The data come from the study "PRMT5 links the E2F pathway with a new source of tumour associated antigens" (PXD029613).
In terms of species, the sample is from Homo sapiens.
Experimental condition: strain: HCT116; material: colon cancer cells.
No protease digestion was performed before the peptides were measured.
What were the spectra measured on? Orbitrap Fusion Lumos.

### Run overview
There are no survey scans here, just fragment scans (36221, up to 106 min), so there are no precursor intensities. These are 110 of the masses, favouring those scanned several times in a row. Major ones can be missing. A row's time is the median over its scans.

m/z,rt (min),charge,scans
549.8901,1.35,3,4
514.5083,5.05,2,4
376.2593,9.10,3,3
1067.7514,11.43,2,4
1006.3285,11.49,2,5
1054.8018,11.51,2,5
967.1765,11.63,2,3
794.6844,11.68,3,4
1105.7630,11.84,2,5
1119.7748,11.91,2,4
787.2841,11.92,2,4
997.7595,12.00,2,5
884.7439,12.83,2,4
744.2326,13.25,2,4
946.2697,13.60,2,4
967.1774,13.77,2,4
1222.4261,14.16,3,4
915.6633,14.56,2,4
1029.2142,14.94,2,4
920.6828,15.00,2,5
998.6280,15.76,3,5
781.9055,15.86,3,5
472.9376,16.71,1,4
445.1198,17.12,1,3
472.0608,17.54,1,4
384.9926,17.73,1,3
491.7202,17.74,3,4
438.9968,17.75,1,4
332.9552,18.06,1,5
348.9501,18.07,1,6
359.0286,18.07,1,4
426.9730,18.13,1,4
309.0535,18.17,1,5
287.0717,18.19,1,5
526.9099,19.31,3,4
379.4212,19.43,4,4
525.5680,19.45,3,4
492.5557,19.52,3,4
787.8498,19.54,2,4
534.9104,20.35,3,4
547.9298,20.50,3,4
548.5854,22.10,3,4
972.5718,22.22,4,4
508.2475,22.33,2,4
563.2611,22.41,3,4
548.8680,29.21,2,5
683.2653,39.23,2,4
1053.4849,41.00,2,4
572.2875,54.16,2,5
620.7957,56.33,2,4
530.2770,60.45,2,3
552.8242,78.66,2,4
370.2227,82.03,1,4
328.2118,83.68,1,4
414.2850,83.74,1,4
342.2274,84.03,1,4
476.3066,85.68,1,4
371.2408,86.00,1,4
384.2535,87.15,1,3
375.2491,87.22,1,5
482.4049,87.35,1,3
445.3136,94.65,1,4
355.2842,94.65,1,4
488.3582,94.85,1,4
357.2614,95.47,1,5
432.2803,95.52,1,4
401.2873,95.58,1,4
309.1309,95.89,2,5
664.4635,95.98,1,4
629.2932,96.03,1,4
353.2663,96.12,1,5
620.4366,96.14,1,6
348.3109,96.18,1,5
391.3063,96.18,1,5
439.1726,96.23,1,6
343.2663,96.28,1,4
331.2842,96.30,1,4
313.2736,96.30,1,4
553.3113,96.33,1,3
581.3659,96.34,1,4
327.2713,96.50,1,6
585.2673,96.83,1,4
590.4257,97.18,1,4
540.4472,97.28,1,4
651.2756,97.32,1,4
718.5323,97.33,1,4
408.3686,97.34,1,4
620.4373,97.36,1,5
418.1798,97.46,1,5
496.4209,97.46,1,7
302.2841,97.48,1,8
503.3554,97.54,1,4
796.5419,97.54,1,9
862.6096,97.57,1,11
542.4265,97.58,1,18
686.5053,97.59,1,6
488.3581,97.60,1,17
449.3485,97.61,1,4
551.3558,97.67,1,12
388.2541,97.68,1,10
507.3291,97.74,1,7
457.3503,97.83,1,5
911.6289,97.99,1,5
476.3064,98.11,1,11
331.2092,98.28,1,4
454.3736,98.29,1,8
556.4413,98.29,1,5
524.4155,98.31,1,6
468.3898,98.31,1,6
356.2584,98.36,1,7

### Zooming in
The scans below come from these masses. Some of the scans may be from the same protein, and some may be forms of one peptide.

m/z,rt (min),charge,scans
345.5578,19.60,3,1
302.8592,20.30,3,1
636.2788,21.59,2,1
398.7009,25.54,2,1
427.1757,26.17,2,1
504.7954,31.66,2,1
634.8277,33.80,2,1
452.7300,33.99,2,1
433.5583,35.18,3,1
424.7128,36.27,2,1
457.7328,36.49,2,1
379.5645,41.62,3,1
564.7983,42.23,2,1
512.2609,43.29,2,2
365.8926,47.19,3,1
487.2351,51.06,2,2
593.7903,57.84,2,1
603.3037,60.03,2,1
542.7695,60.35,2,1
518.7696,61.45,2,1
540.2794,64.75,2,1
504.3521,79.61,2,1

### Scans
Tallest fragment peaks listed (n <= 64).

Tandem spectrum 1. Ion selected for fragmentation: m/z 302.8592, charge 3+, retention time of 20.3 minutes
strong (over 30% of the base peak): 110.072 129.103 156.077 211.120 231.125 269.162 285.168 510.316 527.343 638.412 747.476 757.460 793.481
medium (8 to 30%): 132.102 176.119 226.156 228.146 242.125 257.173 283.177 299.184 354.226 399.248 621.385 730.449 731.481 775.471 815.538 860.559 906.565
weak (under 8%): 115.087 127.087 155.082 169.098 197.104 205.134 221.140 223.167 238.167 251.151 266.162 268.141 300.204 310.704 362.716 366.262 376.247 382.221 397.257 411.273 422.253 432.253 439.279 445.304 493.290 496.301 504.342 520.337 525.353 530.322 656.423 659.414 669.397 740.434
Best hit: ARGPKKHL - 0.99
Matched peaks:
110.072 imm. H
127.087 internal-GP-CO
132.102 y1
155.082 internal-GP
211.120 b2-NH3
226.156 internal-PK
228.146 b2
238.167 internal-KH-CO
251.151 y2-H2O
257.173 a3
266.162 internal-KH
268.141 b3-NH3
269.162 y2
283.177 internal-GPK
285.168 b3
310.704 b6-H2O^2
354.226 a4
382.221 b4
397.257 y3
411.273 internal-GPKK
439.279 internal-RGPK
493.290 b5-NH3
510.316 b5
525.353 y4
621.385 b6-NH3
638.412 b6
747.476 a7
757.460 b7-H2O
775.471 b7
906.565 parent

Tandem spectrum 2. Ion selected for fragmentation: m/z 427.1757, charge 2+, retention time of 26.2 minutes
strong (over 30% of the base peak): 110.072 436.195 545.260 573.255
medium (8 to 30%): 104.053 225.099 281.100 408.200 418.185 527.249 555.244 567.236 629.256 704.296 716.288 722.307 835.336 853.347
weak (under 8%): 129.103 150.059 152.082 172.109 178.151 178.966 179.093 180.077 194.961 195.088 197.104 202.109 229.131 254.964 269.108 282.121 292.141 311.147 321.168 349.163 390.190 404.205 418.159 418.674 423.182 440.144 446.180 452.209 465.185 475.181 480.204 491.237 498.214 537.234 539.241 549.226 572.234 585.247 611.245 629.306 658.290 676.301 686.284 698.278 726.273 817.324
Best hit: HSGPGHMM - 0.99
Matched peaks:
104.053 imm. M
110.072 imm. H
150.059 y1
195.088 internal-GH
197.104 a2
225.099 b2
269.108 internal-HM
281.100 y2
282.121 b3
292.141 internal-PGH
349.163 internal-GPGH
408.200 a5
418.159 y3
418.185 b5-H2O
423.182 internal-PGHM
436.195 b5
475.181 y4
545.260 a6
555.244 b6-H2O
572.234 y5
573.255 b6
629.256 y6
676.301 a7
686.284 b7-H2O
698.278 y7-H2O
704.296 b7
716.288 y7
853.347 parent

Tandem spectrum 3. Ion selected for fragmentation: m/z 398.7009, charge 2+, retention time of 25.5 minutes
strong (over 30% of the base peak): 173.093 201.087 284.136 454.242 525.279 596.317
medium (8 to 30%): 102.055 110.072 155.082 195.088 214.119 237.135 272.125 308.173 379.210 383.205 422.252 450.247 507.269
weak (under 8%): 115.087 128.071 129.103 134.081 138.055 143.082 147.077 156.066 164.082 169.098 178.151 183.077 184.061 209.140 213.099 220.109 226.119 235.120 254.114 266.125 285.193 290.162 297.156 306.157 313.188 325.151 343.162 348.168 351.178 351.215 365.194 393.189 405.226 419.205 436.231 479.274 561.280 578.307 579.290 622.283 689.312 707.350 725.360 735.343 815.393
Best hit: AEAAAVHGA - 0.99
Matched peaks:
102.055 imm. E
110.072 imm. H
115.087 internal-AA-CO
143.082 internal-AA
147.077 y2
173.093 a2
183.077 b2-H2O
195.088 internal-HG
201.087 b2
209.140 internal-VH-CO
214.119 internal-AAA
237.135 internal-VH
254.114 b3-H2O
266.125 y3-H2O
272.125 b3
284.136 y3
308.173 internal-AVH
313.188 internal-AAAV
325.151 b4-H2O
343.162 b4
365.194 y4-H2O
379.210 internal-AAVH
383.205 y4
454.242 y5
525.279 y6
596.317 y7
707.350 b8
725.360 y8

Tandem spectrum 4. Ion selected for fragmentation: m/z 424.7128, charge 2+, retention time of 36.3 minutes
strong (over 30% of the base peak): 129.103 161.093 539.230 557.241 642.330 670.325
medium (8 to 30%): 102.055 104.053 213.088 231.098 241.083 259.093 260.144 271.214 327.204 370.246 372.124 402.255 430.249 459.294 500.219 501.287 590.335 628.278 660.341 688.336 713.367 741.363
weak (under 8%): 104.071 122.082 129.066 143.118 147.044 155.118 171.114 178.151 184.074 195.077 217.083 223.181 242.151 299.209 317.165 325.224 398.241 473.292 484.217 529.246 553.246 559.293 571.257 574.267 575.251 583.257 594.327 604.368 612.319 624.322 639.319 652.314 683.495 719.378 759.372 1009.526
Best hit: EEMKGIAA - 0.99
Matched peaks:
102.055 a1
104.053 imm. M
143.118 internal-GI-CO
161.093 y2
171.114 internal-GI
231.098 a2
241.083 b2-H2O
242.151 internal-GIA
259.093 b2
260.144 internal-MK
299.209 internal-KGI
317.165 internal-MKG
370.246 internal-KGIA
372.124 b3-H2O
430.249 internal-MKGI
459.294 y5
500.219 b4-H2O
557.241 b5-H2O
575.251 b5
590.335 y6
660.341 a6
670.325 b6-H2O
688.336 b6
719.378 y7
741.363 b7-H2O
759.372 b7

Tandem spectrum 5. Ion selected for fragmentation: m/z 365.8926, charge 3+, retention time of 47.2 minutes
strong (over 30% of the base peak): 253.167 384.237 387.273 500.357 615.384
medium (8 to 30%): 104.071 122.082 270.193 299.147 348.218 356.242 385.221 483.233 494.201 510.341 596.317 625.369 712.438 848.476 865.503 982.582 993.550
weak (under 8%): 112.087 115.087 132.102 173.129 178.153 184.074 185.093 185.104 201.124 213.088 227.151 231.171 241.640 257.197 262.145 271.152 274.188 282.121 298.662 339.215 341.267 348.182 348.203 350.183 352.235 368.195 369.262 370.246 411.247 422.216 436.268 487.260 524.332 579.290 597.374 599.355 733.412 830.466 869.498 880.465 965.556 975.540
Best hit: LRNPDIRVL - 0.99
Matched peaks:
112.087 imm. R-NH3
132.102 y1
185.093 internal-PD-CO
213.088 internal-PD
231.171 y2
253.167 b2-NH3
270.193 b2
271.152 internal-RN
298.662 b5^2
356.242 a3
369.262 y3-H2O
370.246 y3-NH3
384.237 b3
385.221 internal-DIR
387.273 y3
483.233 internal-RNPD
500.357 y4
579.290 b5-NH3
596.317 b5
597.374 y5-H2O
615.384 y5
712.438 y6
848.476 b7-NH3
865.503 b7
965.556 y8-NH3
982.582 y8

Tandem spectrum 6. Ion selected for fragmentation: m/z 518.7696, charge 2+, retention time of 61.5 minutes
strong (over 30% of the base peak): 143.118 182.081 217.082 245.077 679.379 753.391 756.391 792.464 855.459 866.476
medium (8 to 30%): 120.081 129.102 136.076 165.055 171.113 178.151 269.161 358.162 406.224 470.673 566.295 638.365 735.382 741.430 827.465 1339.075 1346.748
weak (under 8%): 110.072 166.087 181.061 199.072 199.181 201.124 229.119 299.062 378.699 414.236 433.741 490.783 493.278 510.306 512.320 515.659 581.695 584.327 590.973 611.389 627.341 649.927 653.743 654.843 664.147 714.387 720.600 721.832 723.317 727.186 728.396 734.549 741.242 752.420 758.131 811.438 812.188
Best hit: DELIREVY - 0.99
Matched peaks:
136.076 imm. Y
182.081 y1
201.124 internal-EV-CO
217.082 a2
229.119 internal-EV
245.077 b2
358.162 b3
378.699 b6^2
512.320 internal-ELIR
566.295 y4
679.379 y5
728.396 a6
756.391 b6
792.464 y6
827.465 a7
855.459 b7

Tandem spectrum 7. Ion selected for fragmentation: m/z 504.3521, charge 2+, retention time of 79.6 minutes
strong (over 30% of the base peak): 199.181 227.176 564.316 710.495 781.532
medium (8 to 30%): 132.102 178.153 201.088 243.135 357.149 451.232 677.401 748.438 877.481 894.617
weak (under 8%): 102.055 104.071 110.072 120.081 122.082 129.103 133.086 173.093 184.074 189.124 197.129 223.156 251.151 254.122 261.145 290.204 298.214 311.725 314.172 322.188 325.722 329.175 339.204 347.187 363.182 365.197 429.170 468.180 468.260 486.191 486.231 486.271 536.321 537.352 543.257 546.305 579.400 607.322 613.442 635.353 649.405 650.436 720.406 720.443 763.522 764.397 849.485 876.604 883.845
Best hit: LLAPIRVLL - 0.90 or LLALPRVLL - 0.05
The evidence is split between these peptides.
Matched peaks (first sequence):
132.102 y1
199.181 a2
227.176 b2
298.214 b3
579.400 internal-PIRVL
613.442 y5
710.495 y6
763.522 b7
781.532 y7
876.604 b8
894.617 y8

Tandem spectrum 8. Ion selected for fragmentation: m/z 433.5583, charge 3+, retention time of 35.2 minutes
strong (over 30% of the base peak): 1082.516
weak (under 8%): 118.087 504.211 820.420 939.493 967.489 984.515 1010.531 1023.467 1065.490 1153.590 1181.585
Best hit: RERHPGSFDVV - 0.90
Matched peaks:
118.087 y1
504.211 internal-PGSFD
820.420 b7
939.493 a8
967.489 b8
1065.490 b9-NH3
1082.516 b9
1153.590 a10
1181.585 b10

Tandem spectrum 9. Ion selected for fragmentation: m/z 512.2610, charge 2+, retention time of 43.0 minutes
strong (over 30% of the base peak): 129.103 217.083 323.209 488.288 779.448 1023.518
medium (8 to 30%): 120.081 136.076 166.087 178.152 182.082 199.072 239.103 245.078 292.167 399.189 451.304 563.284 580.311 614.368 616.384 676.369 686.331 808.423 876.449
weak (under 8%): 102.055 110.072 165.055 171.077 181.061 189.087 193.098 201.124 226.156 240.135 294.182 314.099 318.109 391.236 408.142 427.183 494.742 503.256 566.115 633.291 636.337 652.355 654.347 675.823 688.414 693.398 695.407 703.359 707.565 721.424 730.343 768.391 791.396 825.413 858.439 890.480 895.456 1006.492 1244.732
Best hit: DEYKPPKF - 0.99
Matched peaks:
102.055 imm. E
120.081 imm. F
136.076 imm. Y
166.087 y1
217.083 a2
245.078 b2
294.182 y2
323.209 internal-KPP
391.236 y3
408.142 b3
451.304 internal-KPPK
488.288 y4
503.256 parent-H2O^2
616.384 y5
633.291 b5
730.343 b6
779.448 y6
858.439 b7
890.480 y7-H2O
1023.518 parent

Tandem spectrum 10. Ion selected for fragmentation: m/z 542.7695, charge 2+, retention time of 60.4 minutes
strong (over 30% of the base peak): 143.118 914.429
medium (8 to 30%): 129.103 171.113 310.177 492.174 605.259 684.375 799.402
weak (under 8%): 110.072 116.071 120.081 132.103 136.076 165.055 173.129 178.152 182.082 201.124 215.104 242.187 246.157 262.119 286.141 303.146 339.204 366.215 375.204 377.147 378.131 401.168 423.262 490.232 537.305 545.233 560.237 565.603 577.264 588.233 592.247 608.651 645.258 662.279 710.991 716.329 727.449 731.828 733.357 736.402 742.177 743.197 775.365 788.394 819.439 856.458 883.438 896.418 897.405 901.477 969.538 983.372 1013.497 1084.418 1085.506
Best hit: AVDDFNLKY - 0.99
Matched peaks:
120.081 imm. F
136.076 imm. Y
143.118 a2
171.113 b2
182.082 y1
215.104 internal-VD
242.187 internal-LK
262.119 internal-FN
286.141 b3
310.177 y2
375.204 internal-FNL
377.147 internal-DFN
378.131 internal-DDF
401.168 b4
423.262 y3
490.232 internal-DFNL
492.174 internal-DDFN
537.305 y4
645.258 b6-NH3
662.279 b6
684.375 y5
775.365 b7
799.402 y6
896.418 y7-H2O
897.405 y7-NH3
914.429 y7
1013.497 y8

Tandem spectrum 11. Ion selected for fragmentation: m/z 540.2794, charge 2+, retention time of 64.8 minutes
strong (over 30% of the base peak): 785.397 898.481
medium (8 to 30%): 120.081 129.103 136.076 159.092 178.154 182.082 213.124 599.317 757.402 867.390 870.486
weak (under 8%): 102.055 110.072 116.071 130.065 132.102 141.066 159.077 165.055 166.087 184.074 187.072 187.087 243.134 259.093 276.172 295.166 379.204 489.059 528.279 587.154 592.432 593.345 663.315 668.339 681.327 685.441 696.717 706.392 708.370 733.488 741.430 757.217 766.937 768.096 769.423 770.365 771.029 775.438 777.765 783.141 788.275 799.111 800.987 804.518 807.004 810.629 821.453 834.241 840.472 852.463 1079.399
Best hit: REIEAWIY - 0.98
Matched peaks:
102.055 imm. E
136.076 imm. Y
159.092 imm. W
182.082 y1
243.134 internal-EI
295.166 y2
528.279 b4
599.317 b5
663.315 y5-H2O
681.327 y5
757.402 a6
785.397 b6
870.486 a7
898.481 b7

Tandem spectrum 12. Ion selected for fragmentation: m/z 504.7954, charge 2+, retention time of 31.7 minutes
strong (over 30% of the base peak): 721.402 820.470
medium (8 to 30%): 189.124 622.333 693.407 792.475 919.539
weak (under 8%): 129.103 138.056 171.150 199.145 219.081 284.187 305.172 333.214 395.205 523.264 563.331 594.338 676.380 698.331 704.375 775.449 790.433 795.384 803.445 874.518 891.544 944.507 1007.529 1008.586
Best hit: KEHQVVVVA - 0.99
Matched peaks:
171.150 internal-VV-CO
189.124 y2
199.145 internal-VV
395.205 b3
523.264 b4
594.338 a5
622.333 b5
693.407 a6
704.375 b6-NH3
721.402 b6
792.475 a7
803.445 b7-NH3
820.470 b7
891.544 a8
919.539 b8
1008.586 parent

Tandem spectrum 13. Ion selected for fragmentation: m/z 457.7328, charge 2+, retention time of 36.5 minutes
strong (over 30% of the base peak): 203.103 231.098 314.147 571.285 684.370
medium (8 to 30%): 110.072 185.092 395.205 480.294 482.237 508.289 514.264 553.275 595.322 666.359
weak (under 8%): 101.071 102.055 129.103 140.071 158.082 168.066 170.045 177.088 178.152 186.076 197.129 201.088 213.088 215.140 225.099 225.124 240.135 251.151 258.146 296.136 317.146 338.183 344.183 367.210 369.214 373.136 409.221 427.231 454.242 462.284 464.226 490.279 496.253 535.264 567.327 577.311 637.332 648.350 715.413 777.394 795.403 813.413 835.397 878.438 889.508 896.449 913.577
Best hit: TEIGSIHSA - 0.99
Matched peaks:
102.055 imm. E
110.072 imm. H
177.088 y2
203.103 a2
213.088 b2-H2O
225.099 internal-HS
231.098 b2
240.135 internal-IGS-H2O
251.151 internal-IH
258.146 internal-IGS
296.136 y3-H2O
314.147 y3
338.183 internal-SIH
344.183 b3
395.205 internal-GSIH
409.221 y4-H2O
427.231 y4
496.253 y5-H2O
514.264 y5
553.275 y6-H2O
571.285 y6
666.359 y7-H2O
684.370 y7
795.403 y8-H2O
813.413 y8

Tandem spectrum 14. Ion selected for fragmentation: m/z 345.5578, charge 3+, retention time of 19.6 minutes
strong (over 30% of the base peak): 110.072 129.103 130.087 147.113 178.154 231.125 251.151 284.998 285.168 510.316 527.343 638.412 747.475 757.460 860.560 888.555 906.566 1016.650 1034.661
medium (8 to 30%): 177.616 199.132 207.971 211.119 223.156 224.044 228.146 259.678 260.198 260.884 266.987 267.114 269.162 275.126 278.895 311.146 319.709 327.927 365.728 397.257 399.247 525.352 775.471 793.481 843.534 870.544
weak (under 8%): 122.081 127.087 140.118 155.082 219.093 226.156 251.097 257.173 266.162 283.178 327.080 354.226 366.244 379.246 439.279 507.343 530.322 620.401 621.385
Compared with scan 1, the neutral mass is about 128.10 Da heavier. The peaks in common include scan 1's b2, b3, b5, b6 and b7. Shifted by that mass: scan 1's y1 to 260.198 (y2 here), y2 to 397.257 (y3 here), y3 to 525.352 (y4 here).
Best hit: ARGPKKHLK - 0.99
Matched peaks:
110.072 imm. H
129.103 y1-H2O
130.087 y1-NH3
147.113 y1
199.132 y3^2
211.119 b2-NH3
228.146 b2
257.173 a3
260.198 y2
283.178 internal-GPK
285.168 b3
319.709 b6^2
379.246 y3-H2O
397.257 y3
439.279 internal-RGPK
507.343 y4-H2O
510.316 b5
525.352 y4
620.401 b6-H2O
621.385 b6-NH3
638.412 b6
747.475 a7
757.460 b7-H2O
775.471 b7
860.560 a8
870.544 b8-H2O
888.555 b8
1034.661 parent

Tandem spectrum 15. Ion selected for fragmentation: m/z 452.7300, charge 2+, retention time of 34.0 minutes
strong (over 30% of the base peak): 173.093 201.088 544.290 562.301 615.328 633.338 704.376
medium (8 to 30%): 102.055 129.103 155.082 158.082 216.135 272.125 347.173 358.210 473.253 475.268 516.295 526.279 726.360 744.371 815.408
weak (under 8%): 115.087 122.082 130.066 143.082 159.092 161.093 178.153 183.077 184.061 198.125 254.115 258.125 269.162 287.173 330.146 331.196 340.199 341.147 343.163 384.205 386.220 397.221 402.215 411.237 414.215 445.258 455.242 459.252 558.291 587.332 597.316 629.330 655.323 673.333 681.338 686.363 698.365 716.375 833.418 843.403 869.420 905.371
Best hit: AEAASKWAA - 0.99
Matched peaks:
102.055 imm. E
143.082 y2-H2O
159.092 imm. W
161.093 y2
173.093 a2
183.077 b2-H2O
198.125 internal-SK-H2O
201.088 b2
216.135 internal-SK
254.115 b3-H2O
258.125 internal-WA
269.162 internal-ASK-H2O
272.125 b3
287.173 internal-ASK
343.163 b4
347.173 y3
358.210 internal-AASK
384.205 internal-SKW-H2O
386.220 internal-KWA
402.215 internal-SKW
473.253 internal-ASKW
475.268 y4
544.290 y5-H2O
558.291 b6
562.301 y5
615.328 y6-H2O
633.338 y6
686.363 y7-H2O
704.376 y7
716.375 a7
726.360 b7-H2O
744.371 b7
815.408 b8
833.418 y8

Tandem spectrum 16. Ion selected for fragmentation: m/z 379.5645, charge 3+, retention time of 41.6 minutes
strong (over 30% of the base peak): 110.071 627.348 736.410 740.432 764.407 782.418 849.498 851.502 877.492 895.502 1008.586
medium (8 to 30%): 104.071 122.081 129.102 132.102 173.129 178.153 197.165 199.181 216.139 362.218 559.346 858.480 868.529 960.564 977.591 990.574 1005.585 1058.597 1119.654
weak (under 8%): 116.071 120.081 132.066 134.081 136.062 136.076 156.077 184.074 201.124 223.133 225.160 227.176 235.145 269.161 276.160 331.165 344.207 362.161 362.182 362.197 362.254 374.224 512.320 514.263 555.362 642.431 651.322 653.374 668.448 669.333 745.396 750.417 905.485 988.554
Best hit: KIIERLDHL - 0.99
Matched peaks:
110.071 imm. H
132.102 y1
199.181 internal-II-CO
225.160 b2-NH3
227.176 internal-II
269.161 y2
512.320 internal-IIER
514.263 internal-ERLD
653.374 y5
764.407 y6-H2O
782.418 y6
851.502 b7-NH3
868.529 b7
877.492 y7-H2O
895.502 y7
977.591 a8
988.554 b8-NH3
990.574 y8-H2O
1005.585 b8
1008.586 y8

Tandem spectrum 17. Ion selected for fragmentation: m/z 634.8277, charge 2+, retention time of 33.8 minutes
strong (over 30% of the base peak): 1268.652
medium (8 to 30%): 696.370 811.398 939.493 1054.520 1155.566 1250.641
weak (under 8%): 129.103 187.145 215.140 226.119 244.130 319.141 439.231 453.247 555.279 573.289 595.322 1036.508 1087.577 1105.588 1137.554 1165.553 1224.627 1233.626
Best hit: LTDKDTGVTRY - 0.99
Matched peaks:
187.145 a2
215.140 b2
244.130 internal-DK
439.231 y3
555.279 b5-H2O
573.289 b5
595.322 y5
696.370 y6
811.398 y7
939.493 y8
1036.508 y9-H2O
1054.520 y9
1087.577 b10
1137.554 y10-H2O
1155.566 y10
1268.652 parent

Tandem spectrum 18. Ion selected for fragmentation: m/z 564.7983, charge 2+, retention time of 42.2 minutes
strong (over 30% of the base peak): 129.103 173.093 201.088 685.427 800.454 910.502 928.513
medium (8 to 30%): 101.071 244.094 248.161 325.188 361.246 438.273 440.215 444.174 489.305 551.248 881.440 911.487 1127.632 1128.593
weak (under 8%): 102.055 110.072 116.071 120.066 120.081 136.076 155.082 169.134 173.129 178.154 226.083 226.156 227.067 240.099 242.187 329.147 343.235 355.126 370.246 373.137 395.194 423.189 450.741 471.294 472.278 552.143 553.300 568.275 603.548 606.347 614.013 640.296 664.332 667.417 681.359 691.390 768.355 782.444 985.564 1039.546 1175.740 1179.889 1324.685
Best hit: AEQDPVQLKT - 0.99
Matched peaks:
101.071 imm. Q
102.055 y1-H2O
120.066 y1
173.093 a2
201.088 b2
242.187 internal-LK
244.094 internal-QD
248.161 y2
325.188 internal-PVQ
329.147 b3
343.235 y3-H2O
355.126 internal-EQD-H2O
361.246 y3
370.246 internal-QLK
373.137 internal-EQD
438.273 internal-PVQL
440.215 internal-QDPV
444.174 b4
471.294 y4-H2O
472.278 y4-NH3
489.305 y4
640.296 b6
667.417 y6-H2O
685.427 y6
768.355 b7
782.444 y7-H2O
800.454 y7
881.440 b8
910.502 y8-H2O
911.487 y8-NH3
928.513 y8
1039.546 y9-H2O
1128.593 parent

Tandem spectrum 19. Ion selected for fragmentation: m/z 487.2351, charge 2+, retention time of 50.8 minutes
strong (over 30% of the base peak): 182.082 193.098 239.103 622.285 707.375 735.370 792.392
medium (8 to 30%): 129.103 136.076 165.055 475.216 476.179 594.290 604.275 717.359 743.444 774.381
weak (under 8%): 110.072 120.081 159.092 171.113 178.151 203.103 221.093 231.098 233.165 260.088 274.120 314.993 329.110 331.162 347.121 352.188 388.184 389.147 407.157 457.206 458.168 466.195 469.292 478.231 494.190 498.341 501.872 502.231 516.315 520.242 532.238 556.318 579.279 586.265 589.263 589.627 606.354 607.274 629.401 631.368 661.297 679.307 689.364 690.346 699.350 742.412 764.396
Best hit: KSDGSFIGY - 0.99
Matched peaks:
120.081 imm. F
136.076 imm. Y
171.113 internal-IG
182.082 y1
221.093 y2-H2O
239.103 y2
260.088 internal-SDG
331.162 b3
347.121 internal-SDGS
352.188 y3
388.184 b4
407.157 internal-DGSF
457.206 b5-H2O
475.216 b5
478.231 parent-H2O^2
594.290 a6
604.275 b6-H2O
622.285 b6
707.375 a7
717.359 b7-H2O
735.370 b7
764.396 a8
774.381 b8-H2O
792.392 b8

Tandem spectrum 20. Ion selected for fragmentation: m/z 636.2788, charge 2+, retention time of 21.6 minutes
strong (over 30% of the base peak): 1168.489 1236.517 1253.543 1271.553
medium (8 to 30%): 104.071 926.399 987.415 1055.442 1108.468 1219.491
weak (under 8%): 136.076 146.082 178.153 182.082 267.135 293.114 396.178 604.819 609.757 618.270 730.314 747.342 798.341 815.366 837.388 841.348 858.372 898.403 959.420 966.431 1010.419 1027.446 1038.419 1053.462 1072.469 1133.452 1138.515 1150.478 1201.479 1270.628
Best hit: no peptide assigned

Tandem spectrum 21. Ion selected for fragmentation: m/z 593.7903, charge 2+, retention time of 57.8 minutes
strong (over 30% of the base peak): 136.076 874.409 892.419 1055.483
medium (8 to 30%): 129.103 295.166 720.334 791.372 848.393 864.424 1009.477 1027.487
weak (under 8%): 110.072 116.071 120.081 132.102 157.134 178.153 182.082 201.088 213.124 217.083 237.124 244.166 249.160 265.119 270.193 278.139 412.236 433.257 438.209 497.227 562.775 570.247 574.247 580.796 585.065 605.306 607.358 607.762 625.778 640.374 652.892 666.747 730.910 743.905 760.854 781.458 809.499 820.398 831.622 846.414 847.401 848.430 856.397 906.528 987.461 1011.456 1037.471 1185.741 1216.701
Best hit: RLYGDDATYL - 0.99
Matched peaks:
132.102 y1
136.076 imm. Y
237.124 internal-TY-CO
265.119 internal-TY
270.193 b2
295.166 y2
433.257 b3
605.306 b5
720.334 b6
791.372 b7
864.424 a8
874.409 b8-H2O
892.419 b8
1027.487 a9
1037.471 b9-H2O
1055.483 b9

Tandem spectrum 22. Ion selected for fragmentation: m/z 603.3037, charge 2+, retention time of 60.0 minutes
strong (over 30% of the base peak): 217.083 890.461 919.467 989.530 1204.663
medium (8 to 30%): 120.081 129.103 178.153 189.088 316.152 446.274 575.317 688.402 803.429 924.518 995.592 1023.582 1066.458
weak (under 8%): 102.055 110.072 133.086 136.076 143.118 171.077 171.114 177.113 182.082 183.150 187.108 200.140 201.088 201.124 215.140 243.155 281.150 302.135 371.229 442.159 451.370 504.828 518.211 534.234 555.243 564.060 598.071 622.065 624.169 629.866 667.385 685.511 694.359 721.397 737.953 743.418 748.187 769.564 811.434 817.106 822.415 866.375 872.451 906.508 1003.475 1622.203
Best hit: SEVSDIESRIA - 0.99
Matched peaks:
102.055 imm. E
187.108 internal-VS
189.088 a2
217.083 b2
302.135 internal-VSD
316.152 b3
446.274 y4
518.211 b5
575.317 y5
688.402 y6
803.429 y7
872.451 y8-H2O
890.461 y8
989.530 y9
1003.475 b9

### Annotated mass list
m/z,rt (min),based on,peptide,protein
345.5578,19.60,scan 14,ARGPKKHLK,RPS4X (or a close relative)
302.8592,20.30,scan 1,ARGPKKHL,RPS4X (or a close relative)
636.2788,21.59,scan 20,no label,-
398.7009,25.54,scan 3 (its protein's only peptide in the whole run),AEAAAVHGA,RBM26 (rests on one peptide)
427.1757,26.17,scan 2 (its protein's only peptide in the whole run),HSGPGHMM,SAFB (rests on one peptide)
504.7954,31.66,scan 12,KEHQVVVVA,DHX34
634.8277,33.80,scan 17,LTDKDTGVTRY,MADD
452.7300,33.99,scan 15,AEAASKWAA,PPHLN1
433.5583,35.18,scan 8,RERHPGSFDVV,RPS4X (or a close relative)
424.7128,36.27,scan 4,EEMKGIAA,ASAH1
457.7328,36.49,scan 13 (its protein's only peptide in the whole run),TEIGSIHSA,PACS2 (rests on one peptide)
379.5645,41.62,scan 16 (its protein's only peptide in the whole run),KIIERLDHL,GALNT18 (rests on one peptide)
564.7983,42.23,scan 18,AEQDPVQLKT,RRBP1
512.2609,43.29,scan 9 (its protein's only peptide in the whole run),DEYKPPKF,SLC30A7 (rests on one peptide)
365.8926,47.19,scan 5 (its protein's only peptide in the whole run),LRNPDIRVL,WDR48 (rests on one peptide)
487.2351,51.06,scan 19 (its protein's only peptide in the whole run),KSDGSFIGY,AKT2 (rests on one peptide)
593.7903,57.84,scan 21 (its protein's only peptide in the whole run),RLYGDDATYL,TIAM1 (rests on one peptide)
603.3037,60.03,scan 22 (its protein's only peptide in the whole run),SEVSDIESRIA,MLPH (rests on one peptide)
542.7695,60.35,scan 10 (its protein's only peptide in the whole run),AVDDFNLKY,"KRT23 (or a close relative), a contaminant (rests on one peptide)"
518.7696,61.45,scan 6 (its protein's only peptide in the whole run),DELIREVY,EPC1 (rests on one peptide)
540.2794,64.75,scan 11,REIEAWIY,MADD
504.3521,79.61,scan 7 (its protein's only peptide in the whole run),LLAPIRVLL,LPCAT4 (rests on one peptide)

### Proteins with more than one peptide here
- Scans 1, 8 and 14: 3 peptides of Small ribosomal subunit protein eS4, X isoform (RPS4X, P62701). These scans cover residues 2-10 and 198-208 of its 263 residues. Each could also come from a close relative.
- Scans 11 and 17: 2 peptides of MAP kinase-activating death domain protein (MADD, Q8WXG6). These scans cover residues 81-91 and 245-252 of its 1647 residues.